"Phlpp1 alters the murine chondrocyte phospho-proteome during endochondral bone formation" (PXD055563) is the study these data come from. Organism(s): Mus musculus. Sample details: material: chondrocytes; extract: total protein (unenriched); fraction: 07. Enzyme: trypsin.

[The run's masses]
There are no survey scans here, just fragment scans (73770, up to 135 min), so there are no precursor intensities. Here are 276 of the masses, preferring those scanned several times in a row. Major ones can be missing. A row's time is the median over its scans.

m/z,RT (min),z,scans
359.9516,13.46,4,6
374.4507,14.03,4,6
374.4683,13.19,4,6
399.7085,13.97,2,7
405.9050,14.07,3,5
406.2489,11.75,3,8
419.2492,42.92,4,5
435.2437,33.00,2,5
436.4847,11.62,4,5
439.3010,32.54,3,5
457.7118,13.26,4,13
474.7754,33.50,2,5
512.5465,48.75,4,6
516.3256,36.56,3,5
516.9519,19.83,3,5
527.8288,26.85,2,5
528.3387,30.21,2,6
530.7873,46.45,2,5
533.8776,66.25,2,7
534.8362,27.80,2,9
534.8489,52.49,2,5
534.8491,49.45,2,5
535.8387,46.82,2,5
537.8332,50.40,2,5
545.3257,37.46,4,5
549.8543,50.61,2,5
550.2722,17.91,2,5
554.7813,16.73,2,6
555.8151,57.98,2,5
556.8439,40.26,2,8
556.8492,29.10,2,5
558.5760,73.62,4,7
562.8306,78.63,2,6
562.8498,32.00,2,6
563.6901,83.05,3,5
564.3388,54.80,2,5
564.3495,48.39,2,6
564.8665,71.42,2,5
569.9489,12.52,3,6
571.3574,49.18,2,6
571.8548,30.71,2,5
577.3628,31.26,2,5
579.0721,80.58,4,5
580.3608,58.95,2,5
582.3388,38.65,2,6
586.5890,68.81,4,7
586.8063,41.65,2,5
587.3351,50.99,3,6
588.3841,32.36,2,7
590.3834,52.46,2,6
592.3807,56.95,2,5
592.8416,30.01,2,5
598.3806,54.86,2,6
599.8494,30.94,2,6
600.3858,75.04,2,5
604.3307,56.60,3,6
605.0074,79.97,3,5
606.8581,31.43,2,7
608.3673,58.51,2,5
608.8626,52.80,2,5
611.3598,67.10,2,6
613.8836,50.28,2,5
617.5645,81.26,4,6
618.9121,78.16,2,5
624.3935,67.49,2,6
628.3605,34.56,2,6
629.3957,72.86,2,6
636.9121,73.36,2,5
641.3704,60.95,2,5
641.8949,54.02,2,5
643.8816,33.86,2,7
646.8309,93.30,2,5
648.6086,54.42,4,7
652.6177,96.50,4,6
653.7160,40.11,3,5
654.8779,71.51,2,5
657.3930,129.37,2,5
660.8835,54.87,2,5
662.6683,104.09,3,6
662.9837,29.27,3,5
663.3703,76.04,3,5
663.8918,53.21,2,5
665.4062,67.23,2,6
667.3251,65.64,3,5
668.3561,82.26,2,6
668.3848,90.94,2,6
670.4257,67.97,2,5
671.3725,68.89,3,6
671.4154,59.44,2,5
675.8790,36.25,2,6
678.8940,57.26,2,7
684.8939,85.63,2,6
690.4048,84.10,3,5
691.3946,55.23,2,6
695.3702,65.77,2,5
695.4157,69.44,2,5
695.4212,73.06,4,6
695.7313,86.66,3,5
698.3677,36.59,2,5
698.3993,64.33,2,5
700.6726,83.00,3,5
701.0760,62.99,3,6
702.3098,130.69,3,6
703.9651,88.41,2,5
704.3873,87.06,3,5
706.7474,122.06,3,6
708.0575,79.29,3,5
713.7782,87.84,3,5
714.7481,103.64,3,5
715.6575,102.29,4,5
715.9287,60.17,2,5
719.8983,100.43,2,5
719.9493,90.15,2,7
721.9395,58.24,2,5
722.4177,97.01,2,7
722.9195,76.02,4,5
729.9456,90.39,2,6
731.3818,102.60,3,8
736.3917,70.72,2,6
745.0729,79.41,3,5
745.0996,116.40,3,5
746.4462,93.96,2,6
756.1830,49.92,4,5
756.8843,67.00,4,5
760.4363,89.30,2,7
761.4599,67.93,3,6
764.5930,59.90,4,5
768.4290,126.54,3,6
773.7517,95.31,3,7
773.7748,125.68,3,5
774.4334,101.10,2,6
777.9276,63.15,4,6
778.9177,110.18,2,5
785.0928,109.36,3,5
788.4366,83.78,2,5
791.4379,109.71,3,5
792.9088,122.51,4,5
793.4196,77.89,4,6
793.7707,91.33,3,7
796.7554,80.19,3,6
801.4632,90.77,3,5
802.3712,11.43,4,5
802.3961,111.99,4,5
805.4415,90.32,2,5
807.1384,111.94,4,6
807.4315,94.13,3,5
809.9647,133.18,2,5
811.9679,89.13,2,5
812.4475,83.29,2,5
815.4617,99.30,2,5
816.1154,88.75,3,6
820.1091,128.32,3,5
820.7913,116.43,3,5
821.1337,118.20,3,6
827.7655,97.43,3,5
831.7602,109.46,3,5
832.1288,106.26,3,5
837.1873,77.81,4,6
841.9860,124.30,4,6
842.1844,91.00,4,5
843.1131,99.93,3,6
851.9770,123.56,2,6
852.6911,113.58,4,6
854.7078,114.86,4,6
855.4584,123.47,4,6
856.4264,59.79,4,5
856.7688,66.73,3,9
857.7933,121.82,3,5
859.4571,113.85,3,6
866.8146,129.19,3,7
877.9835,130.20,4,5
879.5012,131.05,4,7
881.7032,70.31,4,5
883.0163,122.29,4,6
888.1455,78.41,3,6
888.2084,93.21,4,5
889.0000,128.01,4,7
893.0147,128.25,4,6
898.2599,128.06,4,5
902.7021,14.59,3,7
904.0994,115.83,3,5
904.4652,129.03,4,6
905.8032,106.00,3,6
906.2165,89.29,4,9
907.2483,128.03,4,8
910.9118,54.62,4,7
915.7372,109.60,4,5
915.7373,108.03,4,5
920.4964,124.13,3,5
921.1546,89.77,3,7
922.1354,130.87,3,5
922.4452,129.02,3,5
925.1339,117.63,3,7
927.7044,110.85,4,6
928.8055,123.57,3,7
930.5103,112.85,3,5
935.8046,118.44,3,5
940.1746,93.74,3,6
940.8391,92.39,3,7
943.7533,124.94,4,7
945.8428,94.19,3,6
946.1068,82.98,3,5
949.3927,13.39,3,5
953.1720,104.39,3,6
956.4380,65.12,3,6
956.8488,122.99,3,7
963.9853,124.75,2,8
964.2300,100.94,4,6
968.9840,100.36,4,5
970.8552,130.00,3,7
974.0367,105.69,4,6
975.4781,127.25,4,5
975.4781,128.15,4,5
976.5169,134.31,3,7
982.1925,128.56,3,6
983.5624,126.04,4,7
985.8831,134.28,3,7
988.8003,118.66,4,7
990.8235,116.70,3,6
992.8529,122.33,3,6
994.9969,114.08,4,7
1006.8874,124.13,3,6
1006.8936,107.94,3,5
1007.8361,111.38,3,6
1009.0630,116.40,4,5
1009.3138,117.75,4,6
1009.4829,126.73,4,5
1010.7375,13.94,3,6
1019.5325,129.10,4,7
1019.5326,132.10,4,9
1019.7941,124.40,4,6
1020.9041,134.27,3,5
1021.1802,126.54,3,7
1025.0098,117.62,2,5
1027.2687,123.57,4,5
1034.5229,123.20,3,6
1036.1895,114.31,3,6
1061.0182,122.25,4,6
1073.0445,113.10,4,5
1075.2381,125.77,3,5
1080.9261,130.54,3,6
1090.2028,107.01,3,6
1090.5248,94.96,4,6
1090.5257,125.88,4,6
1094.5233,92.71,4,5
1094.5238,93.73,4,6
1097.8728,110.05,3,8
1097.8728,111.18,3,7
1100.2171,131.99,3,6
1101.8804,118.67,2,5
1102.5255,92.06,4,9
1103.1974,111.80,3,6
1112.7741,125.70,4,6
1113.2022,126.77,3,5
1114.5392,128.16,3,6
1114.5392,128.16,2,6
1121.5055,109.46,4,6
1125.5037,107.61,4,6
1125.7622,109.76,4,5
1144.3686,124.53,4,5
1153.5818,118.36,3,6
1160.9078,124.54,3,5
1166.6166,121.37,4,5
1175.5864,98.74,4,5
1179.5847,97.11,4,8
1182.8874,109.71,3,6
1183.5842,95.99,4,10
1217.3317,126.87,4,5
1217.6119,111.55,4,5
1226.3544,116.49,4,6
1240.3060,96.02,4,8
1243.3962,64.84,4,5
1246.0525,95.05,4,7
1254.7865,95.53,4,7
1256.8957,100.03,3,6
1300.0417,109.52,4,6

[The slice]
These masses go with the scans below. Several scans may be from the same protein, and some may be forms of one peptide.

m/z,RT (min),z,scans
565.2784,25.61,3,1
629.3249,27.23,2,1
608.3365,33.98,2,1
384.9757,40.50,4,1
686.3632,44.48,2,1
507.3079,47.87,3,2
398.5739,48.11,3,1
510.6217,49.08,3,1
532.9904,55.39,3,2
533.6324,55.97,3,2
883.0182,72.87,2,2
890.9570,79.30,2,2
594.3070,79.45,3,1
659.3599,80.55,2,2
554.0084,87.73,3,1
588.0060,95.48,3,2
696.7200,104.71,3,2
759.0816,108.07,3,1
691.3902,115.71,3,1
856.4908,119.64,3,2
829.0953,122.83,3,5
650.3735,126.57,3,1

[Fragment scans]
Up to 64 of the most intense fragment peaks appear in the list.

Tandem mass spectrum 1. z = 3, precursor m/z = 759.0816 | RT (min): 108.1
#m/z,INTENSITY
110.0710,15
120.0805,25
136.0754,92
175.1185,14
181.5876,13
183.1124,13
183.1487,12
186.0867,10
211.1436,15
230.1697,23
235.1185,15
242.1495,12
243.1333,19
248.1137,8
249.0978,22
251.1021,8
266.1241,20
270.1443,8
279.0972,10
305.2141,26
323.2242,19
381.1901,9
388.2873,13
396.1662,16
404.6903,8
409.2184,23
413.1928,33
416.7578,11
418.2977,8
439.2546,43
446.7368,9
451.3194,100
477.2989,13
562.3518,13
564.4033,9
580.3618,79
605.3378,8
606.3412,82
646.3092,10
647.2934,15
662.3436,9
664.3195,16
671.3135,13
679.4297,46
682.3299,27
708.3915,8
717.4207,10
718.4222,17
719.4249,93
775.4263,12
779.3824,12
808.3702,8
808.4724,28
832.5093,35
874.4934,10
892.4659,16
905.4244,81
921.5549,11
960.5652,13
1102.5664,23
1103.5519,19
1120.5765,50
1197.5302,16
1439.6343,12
Fragment assignments: 451.32 [y1]; 580.36 [y2]; 679.43 [y3]; 808.47 [y4]; 921.55 [y5]; 266.12 [b2]; 413.19 [b3]; 682.33 [b6]; 779.38 [b7]; 892.47 [b8]; 446.74 [b8 2+]; 1120.58 [b10]; 562.35 [y2-H2O]; 874.49 [y13-H2O 2+]; 248.11 [b2-H2O]; 249.10 [b2-NH3]; 396.17 [b3-NH3]; 664.32 [b6-H2O]; 381.19 [b7-H2O 2+]; 1102.57 [b10-H2O]; 1103.55 [b10-NH3]; 183.15 [internal-PL-CO]; 211.14 [internal-PL]; 243.13 [internal-LE]; 251.10 [internal-DY-CO]; 270.14 [internal-PAT]; 279.10 [internal-DY]; 439.25 [internal-PLLD]; 110.07 [Imm-H]; 120.08 [Imm-F]; 136.08 [Imm-Y]; 305.21 [tag ion]
Top hit: QHFPATPLLDYALEVEK(tmtpro)
Match confidence: very strong, 99%
From: ATP-citrate synthase (Acly, Q91V92)

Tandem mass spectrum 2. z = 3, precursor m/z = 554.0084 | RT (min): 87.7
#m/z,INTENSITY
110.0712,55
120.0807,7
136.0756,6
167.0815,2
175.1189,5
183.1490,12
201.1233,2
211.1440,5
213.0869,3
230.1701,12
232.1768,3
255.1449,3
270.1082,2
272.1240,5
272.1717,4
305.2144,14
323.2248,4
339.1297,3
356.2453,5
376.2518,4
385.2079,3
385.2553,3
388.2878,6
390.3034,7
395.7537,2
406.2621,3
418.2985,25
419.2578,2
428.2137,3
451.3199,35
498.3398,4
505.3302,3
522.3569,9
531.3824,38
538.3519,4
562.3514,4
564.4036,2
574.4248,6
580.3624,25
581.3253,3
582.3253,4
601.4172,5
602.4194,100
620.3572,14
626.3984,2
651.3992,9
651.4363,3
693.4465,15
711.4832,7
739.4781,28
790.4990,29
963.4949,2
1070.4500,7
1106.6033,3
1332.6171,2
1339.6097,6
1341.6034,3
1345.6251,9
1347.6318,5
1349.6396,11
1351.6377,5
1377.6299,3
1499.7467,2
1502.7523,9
Fragment assignments: 451.32 [y1]; 580.36 [y2]; 693.45 [y3]; 790.50 [y4]; 395.75 [y4 2+]; 418.30 [b1]; 531.38 [b2]; 602.42 [b3]; 739.48 [b4]; 562.35 [y2-H2O]; 390.30 [a1]; 574.42 [a3]; 711.48 [a4]; 183.15 [internal-PL-CO]; 211.14 [internal-PL]; 110.07 [Imm-H]; 305.21 [tag ion]
Top hit: (tmtpro)-LLAHMPLEK(tmtpro)
Match confidence: very strong, 99%
From: Protein furry homolog (Fry, E9Q8I9)

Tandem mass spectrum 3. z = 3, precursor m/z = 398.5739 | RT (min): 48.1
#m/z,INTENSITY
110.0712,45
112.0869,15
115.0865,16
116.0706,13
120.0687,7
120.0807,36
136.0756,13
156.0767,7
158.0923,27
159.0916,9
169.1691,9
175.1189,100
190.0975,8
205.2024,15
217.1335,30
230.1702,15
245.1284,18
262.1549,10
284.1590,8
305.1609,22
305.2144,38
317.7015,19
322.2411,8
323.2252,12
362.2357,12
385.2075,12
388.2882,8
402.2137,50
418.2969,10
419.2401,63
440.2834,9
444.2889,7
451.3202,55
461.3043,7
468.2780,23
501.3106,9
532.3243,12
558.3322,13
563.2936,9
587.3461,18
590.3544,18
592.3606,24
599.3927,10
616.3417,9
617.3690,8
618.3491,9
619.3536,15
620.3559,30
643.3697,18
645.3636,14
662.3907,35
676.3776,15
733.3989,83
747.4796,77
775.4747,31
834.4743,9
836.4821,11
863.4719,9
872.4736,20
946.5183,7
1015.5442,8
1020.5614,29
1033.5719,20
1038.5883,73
Fragment assignments: 175.12 [y1]; 419.24 [y3]; 532.32 [y4]; 619.35 [y5]; 676.38 [y6]; 733.40 [y7]; 662.39 [b4]; 775.47 [b5]; 158.09 [y1-NH3]; 305.16 [y2-NH3]; 402.21 [y3-NH3]; 501.31 [b2-NH3]; 558.33 [b3-NH3]; 645.36 [b4-NH3]; 747.48 [a5]; 112.09 [Imm-R-NH3]; 120.08 [Imm-F]; 305.21 [tag ion]
Top hit: (tmtpro)-RGGSLPFR
Match confidence: very strong, 99%
From: a variant or close relative of Basement membrane-specific heparan sulfate proteoglycan core protein (Hspg2, Q05793)

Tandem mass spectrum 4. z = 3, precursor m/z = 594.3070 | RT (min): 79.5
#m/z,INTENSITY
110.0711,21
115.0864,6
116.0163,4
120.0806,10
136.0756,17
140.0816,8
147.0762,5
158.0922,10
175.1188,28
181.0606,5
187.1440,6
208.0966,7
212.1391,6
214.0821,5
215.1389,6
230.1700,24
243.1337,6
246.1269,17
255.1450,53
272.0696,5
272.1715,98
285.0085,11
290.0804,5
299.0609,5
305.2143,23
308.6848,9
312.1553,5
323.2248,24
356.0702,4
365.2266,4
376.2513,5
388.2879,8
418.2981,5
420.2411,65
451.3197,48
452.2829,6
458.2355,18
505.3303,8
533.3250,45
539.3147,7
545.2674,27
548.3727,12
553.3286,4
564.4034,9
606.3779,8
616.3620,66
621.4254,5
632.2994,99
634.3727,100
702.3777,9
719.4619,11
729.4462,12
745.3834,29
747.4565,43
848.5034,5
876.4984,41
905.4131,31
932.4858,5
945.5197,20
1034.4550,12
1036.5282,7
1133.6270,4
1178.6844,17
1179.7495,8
Fragment assignments: 175.12 [y1]; 272.17 [y2]; 458.24 [y4]; 545.27 [y5]; 632.30 [y6]; 745.38 [y7]; 905.41 [y8]; 1034.46 [y9]; 420.24 [b1]; 533.33 [b2]; 634.37 [b3]; 747.46 [b4]; 876.50 [b5]; 1036.53 [b6]; 158.09 [y1-NH3]; 255.15 [y2-NH3]; 616.36 [b3-H2O]; 729.45 [b4-H2O]; 505.33 [a2]; 606.38 [a3]; 719.46 [a4]; 848.50 [a5]; 187.14 [internal-IT-CO]; 215.14 [internal-IT]; 243.13 [internal-LE]; 272.07 [internal-EC(cam)-H2O]; 290.08 [internal-EC(cam)]; 305.21 [tag ion]
Top hit: (tmtpro)-DITLEC(cam)ISSGEPR
Match confidence: very strong, 99%
From: Basement membrane-specific heparan sulfate proteoglycan core protein (Hspg2, Q05793)

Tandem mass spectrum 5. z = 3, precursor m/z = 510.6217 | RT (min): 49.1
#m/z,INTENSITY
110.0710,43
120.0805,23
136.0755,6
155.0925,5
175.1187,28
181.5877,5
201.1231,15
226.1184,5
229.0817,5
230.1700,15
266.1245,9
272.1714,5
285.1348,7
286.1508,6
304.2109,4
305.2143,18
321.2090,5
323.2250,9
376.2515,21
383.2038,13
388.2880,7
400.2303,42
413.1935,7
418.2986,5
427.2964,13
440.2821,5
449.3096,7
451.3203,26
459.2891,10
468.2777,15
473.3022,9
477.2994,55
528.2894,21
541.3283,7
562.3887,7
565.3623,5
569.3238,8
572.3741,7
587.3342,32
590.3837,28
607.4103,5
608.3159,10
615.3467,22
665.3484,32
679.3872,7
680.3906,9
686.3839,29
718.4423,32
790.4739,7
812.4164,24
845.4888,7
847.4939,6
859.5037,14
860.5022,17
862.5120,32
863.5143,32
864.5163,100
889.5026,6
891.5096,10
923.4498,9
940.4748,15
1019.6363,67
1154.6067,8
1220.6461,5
Fragment assignments: 175.12 [y1]; 400.23 [y3]; 528.29 [y4]; 665.35 [y5]; 812.42 [y6]; 940.47 [y7]; 1154.61 [y9]; 376.25 [b1]; 477.30 [b2]; 590.38 [b3]; 718.44 [b4]; 286.15 [y2-NH3]; 383.20 [y3-NH3]; 923.45 [y7-NH3]; 459.29 [b2-H2O]; 572.37 [b3-H2O]; 847.49 [b5-H2O]; 562.39 [a3]; 226.12 [internal-QP]; 266.12 [internal-HQ]; 285.13 [internal-FH]; 413.19 [internal-QFH]; 110.07 [Imm-H]; 120.08 [Imm-F]; 305.21 [tag ion]
Top hit: (tmtpro)-ATIQFHQPQR
Match confidence: very strong, 99%
From: Ribosomal oxygenase 2 (Riox2, Q8CD15)

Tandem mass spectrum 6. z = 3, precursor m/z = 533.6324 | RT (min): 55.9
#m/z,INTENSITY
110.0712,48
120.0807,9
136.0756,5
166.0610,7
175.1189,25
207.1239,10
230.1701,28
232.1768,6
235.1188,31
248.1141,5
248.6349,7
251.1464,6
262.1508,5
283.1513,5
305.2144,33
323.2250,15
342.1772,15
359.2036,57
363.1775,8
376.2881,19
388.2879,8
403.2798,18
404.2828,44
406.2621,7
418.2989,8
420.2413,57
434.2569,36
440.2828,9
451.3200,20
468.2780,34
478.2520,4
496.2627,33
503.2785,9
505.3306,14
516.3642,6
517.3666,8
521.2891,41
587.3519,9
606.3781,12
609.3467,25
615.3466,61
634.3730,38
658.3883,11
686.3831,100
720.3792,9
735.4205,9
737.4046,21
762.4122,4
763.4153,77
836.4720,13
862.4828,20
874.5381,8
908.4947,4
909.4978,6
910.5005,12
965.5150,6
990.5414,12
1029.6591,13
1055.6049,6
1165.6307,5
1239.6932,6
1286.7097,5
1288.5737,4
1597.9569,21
Fragment assignments: 175.12 [y1]; 262.15 [y2]; 359.20 [y3]; 496.26 [y4]; 248.63 [y4 2+]; 609.35 [y5]; 737.40 [y6]; 836.47 [y7]; 965.52 [y8]; 1165.63 [y10]; 434.26 [b1]; 521.29 [b2]; 634.37 [b3]; 763.42 [b4]; 862.48 [b5]; 990.54 [b6]; 342.18 [y3-NH3]; 478.25 [y4-H2O]; 720.38 [y6-NH3]; 503.28 [b2-H2O]; 406.26 [a1]; 606.38 [a3]; 735.42 [a4]; 207.12 [internal-HP-CO]; 235.12 [internal-HP]; 110.07 [Imm-H]; 305.21 [tag ion]
Top hit: (tmtpro)-ESLEVQIHPSR
Match confidence: very strong, 99%
From: Basement membrane-specific heparan sulfate proteoglycan core protein (Hspg2, Q05793)

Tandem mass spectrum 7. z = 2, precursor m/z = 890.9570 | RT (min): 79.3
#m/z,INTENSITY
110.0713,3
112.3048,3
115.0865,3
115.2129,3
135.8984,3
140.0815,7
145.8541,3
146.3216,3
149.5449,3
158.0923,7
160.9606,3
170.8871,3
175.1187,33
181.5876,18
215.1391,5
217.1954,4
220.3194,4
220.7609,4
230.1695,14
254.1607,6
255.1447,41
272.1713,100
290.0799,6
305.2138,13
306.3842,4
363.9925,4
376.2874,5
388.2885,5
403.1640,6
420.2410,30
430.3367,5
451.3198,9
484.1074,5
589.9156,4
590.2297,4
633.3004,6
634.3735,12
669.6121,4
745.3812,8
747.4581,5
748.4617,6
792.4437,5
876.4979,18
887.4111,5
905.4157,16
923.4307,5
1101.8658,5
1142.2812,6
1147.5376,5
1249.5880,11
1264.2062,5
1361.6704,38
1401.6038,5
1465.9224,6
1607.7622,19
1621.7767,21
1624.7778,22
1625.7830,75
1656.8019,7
The same neutral mass as scan 4, at another charge and at about the same time. Recurring here: scan 4's b1, b3, b4, b5, y1, y2, y7 and y8.
Fragment assignments: 175.12 [y1]; 272.17 [y2]; 745.38 [y7]; 905.42 [y8]; 1147.54 [y10]; 1361.67 [y12]; 420.24 [b1]; 634.37 [b3]; 747.46 [b4]; 876.50 [b5]; 158.09 [y1-NH3]; 254.16 [y2-H2O]; 255.14 [y2-NH3]; 887.41 [y8-H2O]; 215.14 [internal-IT]; 290.08 [internal-EC(cam)]; 403.16 [internal-LEC(cam)]; 305.21 [tag ion]
Top hit: (tmtpro)-DITLEC(cam)ISSGEPR
Match confidence: very strong, 99%
From: Basement membrane-specific heparan sulfate proteoglycan core protein (Hspg2, Q05793)

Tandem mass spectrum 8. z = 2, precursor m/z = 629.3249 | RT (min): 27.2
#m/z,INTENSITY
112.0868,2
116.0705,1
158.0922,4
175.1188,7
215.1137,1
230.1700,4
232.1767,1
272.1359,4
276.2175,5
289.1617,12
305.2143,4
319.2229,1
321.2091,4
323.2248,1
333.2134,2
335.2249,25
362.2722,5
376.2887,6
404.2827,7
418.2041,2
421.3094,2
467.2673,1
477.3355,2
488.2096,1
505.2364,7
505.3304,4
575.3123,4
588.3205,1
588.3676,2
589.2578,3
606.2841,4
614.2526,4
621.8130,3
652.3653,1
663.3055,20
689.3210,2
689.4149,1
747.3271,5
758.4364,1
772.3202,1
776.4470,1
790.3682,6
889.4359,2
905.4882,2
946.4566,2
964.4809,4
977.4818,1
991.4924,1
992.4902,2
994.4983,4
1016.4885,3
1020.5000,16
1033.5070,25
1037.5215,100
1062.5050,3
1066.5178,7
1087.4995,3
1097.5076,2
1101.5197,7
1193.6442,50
Fragment assignments: 175.12 [y1]; 289.16 [y3]; 418.20 [y4]; 505.24 [y5]; 606.28 [y6]; 404.28 [b1]; 505.33 [b2]; 652.37 [b3]; 158.09 [y1-NH3]; 215.11 [y2-NH3]; 272.14 [y3-NH3]; 488.21 [y5-NH3]; 589.26 [y6-NH3]; 689.32 [y7-CH4SO]; 790.37 [y8-CH4SO]; 588.37 [b3-CH4SO]; 689.41 [b4-CH4SO]; 776.45 [b5-CH4SO]; 905.49 [b6-CH4SO]; 376.29 [a1]; 477.34 [a2]; 112.09 [Imm-R-NH3]; 305.21 [tag ion]
Top hit: (tmtpro)-VTM(ox)TSEGGR
Match confidence: very strong, 99%
From: Basement membrane-specific heparan sulfate proteoglycan core protein (Hspg2, Q05793)

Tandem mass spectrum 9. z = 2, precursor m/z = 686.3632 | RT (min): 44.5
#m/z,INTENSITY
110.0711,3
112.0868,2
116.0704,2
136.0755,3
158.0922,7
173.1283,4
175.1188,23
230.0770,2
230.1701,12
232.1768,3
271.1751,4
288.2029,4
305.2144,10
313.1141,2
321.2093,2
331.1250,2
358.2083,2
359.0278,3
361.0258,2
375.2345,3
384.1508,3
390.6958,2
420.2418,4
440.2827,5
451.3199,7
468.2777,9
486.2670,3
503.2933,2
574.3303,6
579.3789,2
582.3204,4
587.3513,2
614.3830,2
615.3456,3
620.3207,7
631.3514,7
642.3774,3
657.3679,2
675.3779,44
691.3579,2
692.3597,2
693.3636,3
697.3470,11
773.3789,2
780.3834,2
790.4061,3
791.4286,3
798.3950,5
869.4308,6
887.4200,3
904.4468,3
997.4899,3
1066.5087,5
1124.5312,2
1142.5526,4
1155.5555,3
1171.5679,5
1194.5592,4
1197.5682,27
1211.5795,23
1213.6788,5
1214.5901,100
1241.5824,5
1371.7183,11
Fragment assignments: 175.12 [y1]; 288.20 [y2]; 375.23 [y3]; 503.29 [y4]; 574.33 [y5]; 675.38 [y6]; 790.41 [y7]; 904.45 [y8]; 468.28 [b1]; 582.32 [b2]; 697.35 [b3]; 798.40 [b4]; 869.43 [b5]; 997.49 [b6]; 158.09 [y1-NH3]; 271.18 [y2-NH3]; 358.21 [y3-NH3]; 486.27 [y4-NH3]; 657.37 [y6-H2O]; 773.38 [y7-NH3]; 887.42 [y8-NH3]; 780.38 [b4-H2O]; 1066.51 [b7-H2O]; 440.28 [a1]; 1371.72 [precursor]; 313.11 [internal-NDT-H2O]; 331.13 [internal-NDT]; 112.09 [Imm-R-NH3]; 136.08 [Imm-Y]; 305.21 [tag ion]
Top hit: (tmtpro)-YNDTAQSLR
Match confidence: very strong, 99%
From: Hyaluronan mediated motility receptor (Hmmr, Q00547)

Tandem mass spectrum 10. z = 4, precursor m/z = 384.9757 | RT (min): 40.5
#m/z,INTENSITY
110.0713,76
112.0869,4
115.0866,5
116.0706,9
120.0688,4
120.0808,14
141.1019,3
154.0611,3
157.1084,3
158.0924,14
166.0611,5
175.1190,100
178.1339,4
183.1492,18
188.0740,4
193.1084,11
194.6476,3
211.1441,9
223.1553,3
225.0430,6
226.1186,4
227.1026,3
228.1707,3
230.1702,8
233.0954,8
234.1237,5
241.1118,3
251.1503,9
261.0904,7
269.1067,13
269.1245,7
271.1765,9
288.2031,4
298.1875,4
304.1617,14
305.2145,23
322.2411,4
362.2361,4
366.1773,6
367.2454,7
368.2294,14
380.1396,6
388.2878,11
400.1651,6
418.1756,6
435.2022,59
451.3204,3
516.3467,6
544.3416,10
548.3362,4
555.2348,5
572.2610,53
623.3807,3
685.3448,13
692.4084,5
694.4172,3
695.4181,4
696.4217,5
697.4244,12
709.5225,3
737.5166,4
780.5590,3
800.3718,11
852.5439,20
Fragment assignments: 175.12 [y1]; 304.16 [y2]; 435.20 [y3]; 572.26 [y4]; 685.34 [y5]; 800.37 [y6]; 737.52 [b1]; 852.54 [b2]; 368.23 [b4 3+]; 157.11 [y1-H2O]; 158.09 [y1-NH3]; 418.18 [y3-NH3]; 555.23 [y4-NH3]; 709.52 [a1]; 223.16 [internal-LH-CO]; 233.10 [internal-ME-CO]; 241.11 [internal-HM-CO]; 251.15 [internal-LH]; 261.09 [internal-ME]; 269.11 [internal-HM]; 366.18 [internal-DLH]; 110.07 [Imm-H]; 112.09 [Imm-R-NH3]; 305.21 [tag ion]
Top hit: (tmtpro)-K(tmtpro)DLHMER
Match confidence: very strong, 99%
From: GTP-binding protein Rheb (Rheb, Q921J2)

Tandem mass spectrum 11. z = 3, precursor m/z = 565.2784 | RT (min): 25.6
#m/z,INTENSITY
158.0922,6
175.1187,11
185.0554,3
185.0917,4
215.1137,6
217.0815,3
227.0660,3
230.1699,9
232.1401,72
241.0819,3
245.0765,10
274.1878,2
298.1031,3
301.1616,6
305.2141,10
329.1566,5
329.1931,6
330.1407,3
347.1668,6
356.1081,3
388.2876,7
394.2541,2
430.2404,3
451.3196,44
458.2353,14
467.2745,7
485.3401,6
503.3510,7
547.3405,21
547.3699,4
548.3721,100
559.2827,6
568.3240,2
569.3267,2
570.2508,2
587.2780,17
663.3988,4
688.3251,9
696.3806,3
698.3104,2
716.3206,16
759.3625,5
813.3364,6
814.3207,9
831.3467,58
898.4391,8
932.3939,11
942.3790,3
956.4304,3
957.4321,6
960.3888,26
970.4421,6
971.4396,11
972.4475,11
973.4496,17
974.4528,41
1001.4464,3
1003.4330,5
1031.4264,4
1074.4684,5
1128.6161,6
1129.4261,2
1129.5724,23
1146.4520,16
Fragment assignments: 451.32 [y1]; 548.37 [y2]; 663.40 [y3]; 329.19 [b3]; 458.24 [b4]; 587.28 [b5]; 716.32 [b6]; 831.35 [b7]; 960.39 [b8]; 1031.43 [b9]; 1146.45 [b10]; 570.25 [b5-NH3]; 698.31 [b6-H2O]; 813.34 [b7-H2O]; 814.32 [b7-NH3]; 942.38 [b8-H2O]; 1129.43 [b10-NH3]; 430.24 [a4]; 559.28 [a5]; 688.33 [a6]; 932.39 [a8]; 1003.43 [a9]; 217.08 [internal-ED-CO]; 227.07 [internal-ED-H2O]; 245.08 [internal-ED]; 305.21 [tag ion]
Top hit: RTAEEEDEADPK(tmtpro)
Match confidence: very strong, 99%
From: Ptms protein (Ptms, Q66JR8)

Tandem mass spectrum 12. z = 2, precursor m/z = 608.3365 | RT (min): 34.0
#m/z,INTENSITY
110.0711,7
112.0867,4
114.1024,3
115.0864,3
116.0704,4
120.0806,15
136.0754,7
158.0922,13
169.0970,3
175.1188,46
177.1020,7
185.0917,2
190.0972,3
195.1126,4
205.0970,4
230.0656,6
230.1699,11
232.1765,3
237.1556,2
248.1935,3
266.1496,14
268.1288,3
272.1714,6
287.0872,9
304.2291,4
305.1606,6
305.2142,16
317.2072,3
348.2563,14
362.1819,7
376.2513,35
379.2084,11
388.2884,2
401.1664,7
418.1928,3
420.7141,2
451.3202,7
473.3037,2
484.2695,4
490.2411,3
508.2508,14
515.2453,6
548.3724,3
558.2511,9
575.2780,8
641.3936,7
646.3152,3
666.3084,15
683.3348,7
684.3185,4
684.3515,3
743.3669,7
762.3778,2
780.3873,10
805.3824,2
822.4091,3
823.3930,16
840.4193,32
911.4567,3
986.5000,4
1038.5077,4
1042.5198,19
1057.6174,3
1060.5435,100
Fragment assignments: 175.12 [y1]; 575.28 [y5]; 646.32 [y6]; 743.37 [y7]; 840.42 [y8]; 420.71 [y8 2+]; 376.25 [b1]; 473.30 [b2]; 641.39 [b4]; 158.09 [y1-NH3]; 558.25 [y5-NH3]; 822.41 [y8-H2O]; 823.39 [y8-NH3]; 348.26 [a1]; 266.15 [internal-PPA]; 401.17 [internal-PSTD]; 112.09 [Imm-R-NH3]; 305.21 [tag ion]
Top hit: (tmtpro)-APPAPSTDR
Match confidence: very strong, 98%
From: Microtubule-associated serine/threonine-protein kinase 4 (Mast4, Q811L6)

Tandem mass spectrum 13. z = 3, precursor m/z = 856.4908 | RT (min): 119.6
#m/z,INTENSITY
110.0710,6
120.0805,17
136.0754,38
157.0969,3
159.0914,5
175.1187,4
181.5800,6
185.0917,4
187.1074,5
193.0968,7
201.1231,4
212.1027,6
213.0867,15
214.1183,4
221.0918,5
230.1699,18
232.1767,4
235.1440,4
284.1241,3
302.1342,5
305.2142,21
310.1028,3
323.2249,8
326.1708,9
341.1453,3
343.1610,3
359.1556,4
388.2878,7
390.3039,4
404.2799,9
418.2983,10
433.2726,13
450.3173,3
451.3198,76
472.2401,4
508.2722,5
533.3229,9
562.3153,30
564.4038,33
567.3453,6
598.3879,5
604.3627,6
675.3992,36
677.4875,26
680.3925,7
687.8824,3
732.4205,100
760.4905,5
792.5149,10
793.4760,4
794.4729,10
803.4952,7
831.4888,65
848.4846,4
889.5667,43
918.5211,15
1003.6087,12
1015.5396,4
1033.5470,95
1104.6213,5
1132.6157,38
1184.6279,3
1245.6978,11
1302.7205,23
Fragment assignments: 451.32 [y1]; 564.40 [y2]; 677.49 [y3]; 792.51 [y4]; 889.57 [y5]; 1003.61 [y6]; 433.27 [b1]; 562.32 [b2]; 675.40 [b3]; 732.42 [b4]; 831.49 [b5]; 918.52 [b6]; 1033.55 [b7]; 1132.62 [b8]; 1245.70 [b9]; 1302.72 [b10]; 1015.54 [b7-H2O]; 803.50 [a5]; 1104.62 [a8]; 157.10 [internal-GV]; 185.09 [internal-PD-CO]; 187.11 [internal-VS]; 193.10 [internal-GY-CO]; 212.10 [internal-NP]; 213.09 [internal-PD]; 214.12 [internal-VN]; 221.09 [internal-GY]; 284.12 [internal-VSD-H2O]; 302.13 [internal-VSD]; 326.17 [internal-PDL]; 359.16 [internal-GVSD]; 136.08 [Imm-Y]; 305.21 [tag ion]
Top hit: (tmtpro)-QELGVSDVLGYVNPDLLK(tmtpro)
Match confidence: very strong, 99%
From: Transmembrane protein 127 (Tmem127, Q8BGP5)

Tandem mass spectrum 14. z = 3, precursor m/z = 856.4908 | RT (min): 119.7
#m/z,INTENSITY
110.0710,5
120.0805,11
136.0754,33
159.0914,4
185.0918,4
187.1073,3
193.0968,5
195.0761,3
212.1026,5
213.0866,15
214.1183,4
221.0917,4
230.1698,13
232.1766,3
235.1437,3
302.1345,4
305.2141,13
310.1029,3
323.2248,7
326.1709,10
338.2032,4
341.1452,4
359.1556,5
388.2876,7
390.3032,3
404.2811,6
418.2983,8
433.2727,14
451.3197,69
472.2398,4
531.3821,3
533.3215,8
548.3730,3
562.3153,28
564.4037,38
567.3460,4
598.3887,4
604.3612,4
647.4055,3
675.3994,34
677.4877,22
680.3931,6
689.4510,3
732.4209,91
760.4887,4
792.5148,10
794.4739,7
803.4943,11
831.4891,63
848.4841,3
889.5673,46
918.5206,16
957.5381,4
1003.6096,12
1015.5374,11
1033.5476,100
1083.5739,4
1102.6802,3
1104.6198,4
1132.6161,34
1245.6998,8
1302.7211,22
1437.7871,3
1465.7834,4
The same precursor as scan 13 and at about the same time. The peaks in common include scan 13's b9, b10, y1, y2, y3, y4, y5 and y6.
Fragment assignments: 451.32 [y1]; 564.40 [y2]; 677.49 [y3]; 792.51 [y4]; 889.57 [y5]; 1003.61 [y6]; 1102.68 [y7]; 433.27 [b1]; 562.32 [b2]; 675.40 [b3]; 732.42 [b4]; 831.49 [b5]; 918.52 [b6]; 1033.55 [b7]; 1132.62 [b8]; 1245.70 [b9]; 1302.72 [b10]; 1465.78 [b11]; 1015.54 [b7-H2O]; 647.41 [a3]; 803.49 [a5]; 1104.62 [a8]; 1437.79 [a11]; 185.09 [internal-PD-CO]; 187.11 [internal-VS]; 193.10 [internal-GY-CO]; 212.10 [internal-NP]; 213.09 [internal-PD]; 214.12 [internal-VN]; 221.09 [internal-GY]; 302.13 [internal-VSD]; 326.17 [internal-PDL]; 359.16 [internal-GVSD]; 136.08 [Imm-Y]; 305.21 [tag ion]
Top hit: (tmtpro)-QELGVSDVLGYVNPDLLK(tmtpro)
Match confidence: very strong, 99%
From: Transmembrane protein 127 (Tmem127, Q8BGP5)

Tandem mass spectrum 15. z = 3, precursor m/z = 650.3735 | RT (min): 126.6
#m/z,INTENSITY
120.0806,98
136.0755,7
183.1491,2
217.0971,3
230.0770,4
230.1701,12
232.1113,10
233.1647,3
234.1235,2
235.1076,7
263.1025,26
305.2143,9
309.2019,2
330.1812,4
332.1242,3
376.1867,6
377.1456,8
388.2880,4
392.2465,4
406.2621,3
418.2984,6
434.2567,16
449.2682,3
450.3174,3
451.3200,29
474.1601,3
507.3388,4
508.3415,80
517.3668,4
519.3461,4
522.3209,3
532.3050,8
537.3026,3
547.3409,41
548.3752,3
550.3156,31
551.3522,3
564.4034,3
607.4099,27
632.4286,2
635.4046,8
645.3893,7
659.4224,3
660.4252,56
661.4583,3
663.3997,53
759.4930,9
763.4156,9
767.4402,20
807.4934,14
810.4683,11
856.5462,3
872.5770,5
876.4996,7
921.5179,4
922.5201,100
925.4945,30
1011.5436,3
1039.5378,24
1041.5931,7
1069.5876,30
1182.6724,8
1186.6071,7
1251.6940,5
Fragment assignments: 451.32 [y1]; 508.34 [y2]; 607.41 [y3]; 767.44 [y4]; 434.26 [b1]; 547.34 [b2]; 660.43 [b3]; 807.49 [b4]; 922.52 [b5]; 1069.59 [b6]; 1182.67 [b7]; 406.26 [a1]; 519.35 [a2]; 632.43 [a3]; 1041.59 [a6]; 235.11 [internal-FD-CO]; 263.10 [internal-FD]; 376.19 [internal-IFD]; 120.08 [Imm-F]; 305.21 [tag ion]
Top hit: (tmtpro)-EIIFDFLC(cam)VGK(tmtpro)
Match confidence: very strong, 99%
From: Protein furry homolog (Fry, E9Q8I9)

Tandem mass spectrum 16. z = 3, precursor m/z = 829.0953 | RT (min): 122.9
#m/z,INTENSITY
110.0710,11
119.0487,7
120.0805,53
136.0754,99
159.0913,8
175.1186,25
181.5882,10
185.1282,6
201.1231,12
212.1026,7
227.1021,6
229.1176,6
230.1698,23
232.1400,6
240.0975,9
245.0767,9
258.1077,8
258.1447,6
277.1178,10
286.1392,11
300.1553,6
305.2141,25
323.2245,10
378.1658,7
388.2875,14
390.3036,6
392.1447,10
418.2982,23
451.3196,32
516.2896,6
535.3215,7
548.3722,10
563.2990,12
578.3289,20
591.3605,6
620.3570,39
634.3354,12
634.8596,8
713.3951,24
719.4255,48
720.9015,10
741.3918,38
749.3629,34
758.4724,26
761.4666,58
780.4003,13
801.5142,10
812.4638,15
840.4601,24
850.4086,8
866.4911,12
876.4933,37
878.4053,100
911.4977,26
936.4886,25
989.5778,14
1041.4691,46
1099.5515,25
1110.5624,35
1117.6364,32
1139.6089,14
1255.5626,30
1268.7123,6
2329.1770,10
Fragment assignments: 175.12 [y1]; 232.14 [y2]; 591.36 [y5]; 761.47 [y7]; 876.49 [y8]; 989.58 [y9]; 1117.64 [y11]; 563.30 [b2]; 634.34 [b3]; 749.36 [b4]; 878.41 [b5]; 1041.47 [b6]; 1255.56 [b8]; 850.41 [a5]; 185.13 [internal-AL]; 201.12 [internal-DI-CO]; 229.12 [internal-DI]; 245.08 [internal-DE]; 286.14 [internal-DIG]; 300.16 [internal-ALN(deam)]; 378.17 [internal-YVD]; 120.08 [Imm-F]; 136.08 [Imm-Y]; 305.21 [tag ion]
Top hit: (tmtpro)-EEADEYVDIGALN(deam)GIFVLGR
Match confidence: very strong, 99%
From: ATP-citrate synthase (Acly, Q91V92)

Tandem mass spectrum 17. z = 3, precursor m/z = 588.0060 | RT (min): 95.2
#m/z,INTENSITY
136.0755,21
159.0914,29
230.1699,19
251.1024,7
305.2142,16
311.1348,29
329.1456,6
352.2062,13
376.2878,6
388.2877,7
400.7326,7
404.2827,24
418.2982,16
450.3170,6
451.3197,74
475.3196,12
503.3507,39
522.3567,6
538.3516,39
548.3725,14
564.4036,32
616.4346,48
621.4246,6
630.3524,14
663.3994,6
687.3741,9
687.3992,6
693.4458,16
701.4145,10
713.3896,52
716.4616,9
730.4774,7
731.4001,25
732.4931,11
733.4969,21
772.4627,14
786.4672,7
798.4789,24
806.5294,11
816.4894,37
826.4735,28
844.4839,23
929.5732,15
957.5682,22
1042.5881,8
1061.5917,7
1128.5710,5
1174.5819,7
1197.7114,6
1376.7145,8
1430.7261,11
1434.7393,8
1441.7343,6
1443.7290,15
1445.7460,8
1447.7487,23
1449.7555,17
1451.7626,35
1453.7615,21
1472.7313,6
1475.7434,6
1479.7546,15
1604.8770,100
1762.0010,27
Fragment assignments: 451.32 [y1]; 538.35 [y2]; 701.41 [y3]; 404.28 [b1]; 503.35 [b2]; 616.43 [b3]; 1061.59 [b7]; 1128.57 [y7-H2O]; 376.29 [a1]; 1762.00 [precursor]; 136.08 [Imm-Y]; 159.09 [Imm-W]; 305.21 [tag ion]
Top hit: (tmtpro)-VVLWGSDYSK(tmtpro)
Match confidence: very strong, 99%
From: Isoform 3 of Echinoderm microtubule-associated protein-like 2 (Eml2, Q7TNG5-3) (or a close relative)

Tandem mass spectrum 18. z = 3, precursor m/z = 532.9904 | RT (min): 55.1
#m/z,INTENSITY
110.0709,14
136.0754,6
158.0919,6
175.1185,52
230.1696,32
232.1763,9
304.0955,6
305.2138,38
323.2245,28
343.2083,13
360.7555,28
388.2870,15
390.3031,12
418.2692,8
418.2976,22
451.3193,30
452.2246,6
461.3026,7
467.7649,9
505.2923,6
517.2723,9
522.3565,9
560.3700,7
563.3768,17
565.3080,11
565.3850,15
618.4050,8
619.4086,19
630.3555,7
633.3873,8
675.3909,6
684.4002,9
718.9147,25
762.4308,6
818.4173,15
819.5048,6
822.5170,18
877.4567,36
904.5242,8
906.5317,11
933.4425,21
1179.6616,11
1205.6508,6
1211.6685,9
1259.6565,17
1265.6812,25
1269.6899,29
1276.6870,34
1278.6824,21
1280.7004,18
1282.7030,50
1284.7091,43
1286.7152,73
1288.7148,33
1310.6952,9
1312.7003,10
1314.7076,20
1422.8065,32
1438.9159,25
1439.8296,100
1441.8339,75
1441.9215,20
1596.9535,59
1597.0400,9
Fragment assignments: 175.12 [y1]; 360.76 [y3 2+]; 418.27 [y4 2+]; 1179.66 [y7]; 418.30 [b1]; 633.39 [b3]; 762.43 [b4]; 877.46 [b5]; 158.09 [y1-NH3]; 390.30 [a1]; 1596.95 [precursor]; 305.21 [tag ion]
Top hit: (tmtpro)-LNTEDIK(tmtpro)R
Match confidence: strong, 90%
From: ATP-citrate synthase (Acly, Q91V92)

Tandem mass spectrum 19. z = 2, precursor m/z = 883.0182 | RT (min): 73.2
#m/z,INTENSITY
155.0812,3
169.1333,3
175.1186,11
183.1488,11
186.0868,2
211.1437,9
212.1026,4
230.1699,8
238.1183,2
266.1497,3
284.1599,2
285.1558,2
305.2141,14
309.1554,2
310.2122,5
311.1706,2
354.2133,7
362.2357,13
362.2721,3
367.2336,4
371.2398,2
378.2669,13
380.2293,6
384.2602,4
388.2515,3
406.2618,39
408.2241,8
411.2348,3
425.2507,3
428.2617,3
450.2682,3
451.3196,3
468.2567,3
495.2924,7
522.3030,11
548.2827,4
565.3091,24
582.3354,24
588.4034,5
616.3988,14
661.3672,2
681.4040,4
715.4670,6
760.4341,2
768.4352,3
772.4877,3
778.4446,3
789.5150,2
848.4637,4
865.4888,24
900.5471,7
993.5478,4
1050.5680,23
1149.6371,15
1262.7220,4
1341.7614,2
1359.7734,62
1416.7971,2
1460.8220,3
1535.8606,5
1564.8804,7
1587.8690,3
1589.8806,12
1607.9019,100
Fragment assignments: 175.12 [y1]; 371.24 [y3]; 428.26 [y4]; 582.34 [y6]; 681.40 [y7]; 768.44 [y8]; 865.49 [y9]; 993.55 [y10]; 1050.57 [y11]; 1149.64 [y12]; 1262.72 [y13]; 1359.77 [y14]; 406.26 [b1]; 616.40 [b3]; 715.47 [b4]; 772.49 [b5]; 900.55 [b6]; 354.21 [y3-NH3]; 411.23 [y4-NH3]; 468.26 [y5-NH3]; 565.31 [y6-NH3]; 848.46 [y9-NH3]; 1341.76 [y14-H2O]; 378.27 [a1]; 588.40 [a3]; 155.08 [internal-PG]; 183.15 [internal-PI-CO]; 186.09 [internal-GQ]; 211.14 [internal-PI]; 212.10 [internal-PGG]; 266.15 [internal-PSV-H2O]; 284.16 [internal-PSV]; 285.16 [internal-VGQ]; 309.16 [internal-PGGP]; 310.21 [internal-PIV]; 311.17 [internal-VPGG]; 367.23 [internal-PIVG]; 408.22 [internal-PGGPV]; 495.29 [internal-PIVGQ]; 305.21 [tag ion]
Top hit: (tmtpro)-TPIVGQPSVPGGPVR
Match confidence: moderate, 75%
Also possible: none of these (very weak, 25%)

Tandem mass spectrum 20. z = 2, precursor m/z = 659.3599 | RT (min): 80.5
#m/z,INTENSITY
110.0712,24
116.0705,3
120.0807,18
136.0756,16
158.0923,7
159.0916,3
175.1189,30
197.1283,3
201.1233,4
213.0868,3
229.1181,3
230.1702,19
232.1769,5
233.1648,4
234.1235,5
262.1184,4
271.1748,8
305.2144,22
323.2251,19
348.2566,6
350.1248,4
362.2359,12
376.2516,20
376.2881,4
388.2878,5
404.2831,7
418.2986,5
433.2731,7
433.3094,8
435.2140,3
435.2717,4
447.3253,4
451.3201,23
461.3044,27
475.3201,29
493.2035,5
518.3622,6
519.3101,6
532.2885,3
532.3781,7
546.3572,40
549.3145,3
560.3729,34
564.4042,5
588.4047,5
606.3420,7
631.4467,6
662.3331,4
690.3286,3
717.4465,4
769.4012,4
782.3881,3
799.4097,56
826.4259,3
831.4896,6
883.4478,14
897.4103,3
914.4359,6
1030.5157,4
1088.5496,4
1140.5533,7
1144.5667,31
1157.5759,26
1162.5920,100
Fragment assignments: 175.12 [y1]; 435.27 [y3]; 549.31 [y5]; 799.41 [y7]; 914.44 [y8]; 404.28 [b1]; 519.31 [b2]; 606.34 [b3]; 769.40 [b4]; 826.43 [b5]; 883.45 [b6]; 1030.52 [b7]; 158.09 [y1-NH3]; 271.17 [y2-NH3]; 532.29 [y5-NH3]; 782.39 [y7-NH3]; 897.41 [y8-NH3]; 376.29 [a1]; 262.12 [internal-GGF]; 120.08 [Imm-F]; 136.08 [Imm-Y]; 305.21 [tag ion]
Top hit: (tmtpro)-VDSYGGFLR
Match confidence: very strong, 99%
From: Basement membrane-specific heparan sulfate proteoglycan core protein (Hspg2, Q05793)

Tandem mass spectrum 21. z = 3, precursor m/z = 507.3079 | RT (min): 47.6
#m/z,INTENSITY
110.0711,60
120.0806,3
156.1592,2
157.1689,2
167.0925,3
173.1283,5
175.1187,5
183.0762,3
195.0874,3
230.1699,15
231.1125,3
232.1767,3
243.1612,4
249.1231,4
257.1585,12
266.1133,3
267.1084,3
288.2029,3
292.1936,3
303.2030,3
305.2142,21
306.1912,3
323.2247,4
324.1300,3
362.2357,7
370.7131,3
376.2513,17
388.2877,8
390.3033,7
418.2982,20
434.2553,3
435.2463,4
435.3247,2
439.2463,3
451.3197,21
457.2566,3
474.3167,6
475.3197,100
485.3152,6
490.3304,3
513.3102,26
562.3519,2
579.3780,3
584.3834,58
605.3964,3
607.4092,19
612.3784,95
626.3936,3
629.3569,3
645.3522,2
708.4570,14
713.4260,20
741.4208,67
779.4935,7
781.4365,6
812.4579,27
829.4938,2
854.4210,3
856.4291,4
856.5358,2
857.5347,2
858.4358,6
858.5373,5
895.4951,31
Fragment assignments: 451.32 [y1]; 607.41 [y3]; 708.46 [y4]; 779.49 [y5]; 418.30 [b1]; 475.32 [b2]; 612.38 [b3]; 741.42 [b4]; 812.46 [b5]; 457.26 [b6 2+]; 490.33 [y2-H2O]; 895.50 [b6-H2O]; 390.30 [a1]; 584.38 [a3]; 713.43 [a4]; 167.09 [internal-GH-CO]; 195.09 [internal-GH]; 267.11 [internal-HE]; 324.13 [internal-GHE]; 110.07 [Imm-H]; 305.21 [tag ion]
Top hit: (tmtpro)-LGHEATVGK(tmtpro)
Match confidence: very strong, 99%
From: ATP-citrate synthase (Acly, Q91V92)

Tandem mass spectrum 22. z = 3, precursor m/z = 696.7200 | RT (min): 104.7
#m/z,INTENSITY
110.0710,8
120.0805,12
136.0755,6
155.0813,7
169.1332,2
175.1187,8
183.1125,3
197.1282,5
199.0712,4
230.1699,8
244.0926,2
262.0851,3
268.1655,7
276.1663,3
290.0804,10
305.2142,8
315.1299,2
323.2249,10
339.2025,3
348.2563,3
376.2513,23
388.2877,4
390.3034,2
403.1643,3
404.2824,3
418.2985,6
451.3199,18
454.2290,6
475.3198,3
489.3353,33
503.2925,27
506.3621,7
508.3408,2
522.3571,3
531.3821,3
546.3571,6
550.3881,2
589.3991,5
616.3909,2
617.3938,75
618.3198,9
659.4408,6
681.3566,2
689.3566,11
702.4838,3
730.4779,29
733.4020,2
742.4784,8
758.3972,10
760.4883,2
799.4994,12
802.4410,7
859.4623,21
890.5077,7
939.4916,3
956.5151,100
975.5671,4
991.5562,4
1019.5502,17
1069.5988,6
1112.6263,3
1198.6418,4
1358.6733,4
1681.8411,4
Fragment assignments: 175.12 [y1]; 276.17 [y2]; 503.29 [y4]; 618.32 [y5]; 689.36 [y6]; 802.44 [y7]; 859.46 [y8]; 956.52 [y9]; 1069.60 [y10]; 1198.64 [y11]; 1358.67 [y12]; 376.25 [b1]; 489.34 [b2]; 617.39 [b3]; 730.48 [b4]; 890.51 [b5]; 1019.55 [b6]; 939.49 [y9-NH3]; 348.26 [a1]; 589.40 [a3]; 702.48 [a4]; 991.56 [a6]; 155.08 [internal-PG]; 244.09 [internal-DQ]; 262.09 [internal-C(cam)E-CO]; 268.17 [internal-LPG]; 290.08 [internal-C(cam)E]; 315.13 [internal-ADQ]; 339.20 [internal-PGLA]; 403.16 [internal-IC(cam)E]; 454.23 [internal-PGLAD]; 305.21 [tag ion]
Top hit: (tmtpro)-ALQIC(cam)ELPGLADQVTR
Match confidence: very strong, 99%
From: Mitochondrial antiviral-signaling protein (Mavs, Q8VCF0)

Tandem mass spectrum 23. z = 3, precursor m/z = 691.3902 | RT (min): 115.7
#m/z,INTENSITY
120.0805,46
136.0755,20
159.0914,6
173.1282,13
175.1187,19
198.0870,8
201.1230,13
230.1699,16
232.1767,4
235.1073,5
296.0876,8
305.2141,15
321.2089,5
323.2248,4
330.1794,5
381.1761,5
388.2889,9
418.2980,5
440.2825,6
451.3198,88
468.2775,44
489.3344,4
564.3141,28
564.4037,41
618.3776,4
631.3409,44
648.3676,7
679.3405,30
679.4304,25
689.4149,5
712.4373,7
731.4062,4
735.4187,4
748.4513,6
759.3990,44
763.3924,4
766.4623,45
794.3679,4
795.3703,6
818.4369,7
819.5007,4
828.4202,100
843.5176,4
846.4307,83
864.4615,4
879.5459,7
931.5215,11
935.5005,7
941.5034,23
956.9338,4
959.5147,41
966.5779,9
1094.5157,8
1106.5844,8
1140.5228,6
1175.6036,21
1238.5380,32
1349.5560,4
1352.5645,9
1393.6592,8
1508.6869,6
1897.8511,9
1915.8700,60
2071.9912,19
Fragment assignments: 451.32 [y1]; 564.40 [y2]; 679.43 [y3]; 766.46 [y4]; 879.55 [y5]; 966.58 [y6]; 468.28 [b1]; 631.34 [b2]; 759.40 [b3]; 846.43 [b4]; 959.51 [b5]; 1106.58 [b6]; 748.45 [y4-H2O]; 828.42 [b4-H2O]; 941.50 [b5-H2O]; 1175.60 [b7-H2O]; 731.41 [a3]; 818.44 [a4]; 931.52 [a5]; 173.13 [internal-SL-CO]; 201.12 [internal-SL]; 235.11 [internal-FS]; 120.08 [Imm-F]; 136.08 [Imm-Y]; 305.21 [tag ion]
Top hit: (tmtpro)-YYQSLFSLSDLK(tmtpro)
Match confidence: very strong, 99%
From: Ribosomal oxygenase 2 (Riox2, Q8CD15)

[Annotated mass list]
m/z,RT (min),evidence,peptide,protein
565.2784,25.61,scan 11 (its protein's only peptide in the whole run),RTAEEEDEADPK(tmtpro),Ptms (rests on one peptide)
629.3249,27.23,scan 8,(tmtpro)-VTM(ox)TSEGGR,Hspg2
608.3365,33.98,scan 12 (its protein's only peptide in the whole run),(tmtpro)-APPAPSTDR,Mast4 (rests on one peptide)
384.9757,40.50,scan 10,(tmtpro)-K(tmtpro)DLHMER,Rheb
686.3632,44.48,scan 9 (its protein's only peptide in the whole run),(tmtpro)-YNDTAQSLR,Hmmr (rests on one peptide)
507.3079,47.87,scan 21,(tmtpro)-LGHEATVGK(tmtpro),Acly
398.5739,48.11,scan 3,(tmtpro)-RGGSLPFR,a variant or close relative of Hspg2
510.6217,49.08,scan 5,(tmtpro)-ATIQFHQPQR,Riox2
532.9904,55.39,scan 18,(tmtpro)-LNTEDIK(tmtpro)R,Acly
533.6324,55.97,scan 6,(tmtpro)-ESLEVQIHPSR,Hspg2
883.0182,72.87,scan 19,(tmtpro)-TPIVGQPSVPGGPVR (uncertain),-
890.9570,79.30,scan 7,(tmtpro)-DITLEC(cam)ISSGEPR,Hspg2
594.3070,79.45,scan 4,(tmtpro)-DITLEC(cam)ISSGEPR,Hspg2
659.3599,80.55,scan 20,(tmtpro)-VDSYGGFLR,Hspg2
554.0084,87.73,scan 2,(tmtpro)-LLAHMPLEK(tmtpro),Fry
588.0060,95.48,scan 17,(tmtpro)-VVLWGSDYSK(tmtpro),Eml2 (or a close relative)
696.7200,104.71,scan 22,(tmtpro)-ALQIC(cam)ELPGLADQVTR,Mavs
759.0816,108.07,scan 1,QHFPATPLLDYALEVEK(tmtpro),Acly
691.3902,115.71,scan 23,(tmtpro)-YYQSLFSLSDLK(tmtpro),Riox2
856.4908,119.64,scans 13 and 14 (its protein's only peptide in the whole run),(tmtpro)-QELGVSDVLGYVNPDLLK(tmtpro),Tmem127 (rests on one peptide)
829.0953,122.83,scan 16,(tmtpro)-EEADEYVDIGALN(deam)GIFVLGR,Acly
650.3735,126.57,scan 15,(tmtpro)-EIIFDFLC(cam)VGK(tmtpro),Fry

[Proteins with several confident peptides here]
- Scans 1, 16, 18 and 21: 4 peptides of ATP-citrate synthase (Acly, Q91V92). These scans cover residues 89-97, 160-167, 986-1002 and 1036-1055 of its 1091 residues.
- Scans 2 and 15: 2 peptides of Protein furry homolog (Fry, E9Q8I9). These scans cover residues 473-483 and 2078-2086 of its 3020 residues.
- Scans 3, 4, 6, 7, 8 and 20: 5 peptides of Basement membrane-specific heparan sulfate proteoglycan core protein (Hspg2, Q05793) or of its close relatives.
- Scans 5 and 23: 2 peptides of Ribosomal oxygenase 2 (Riox2, Q8CD15). These scans cover residues 76-87 and 133-142 of its 465 residues.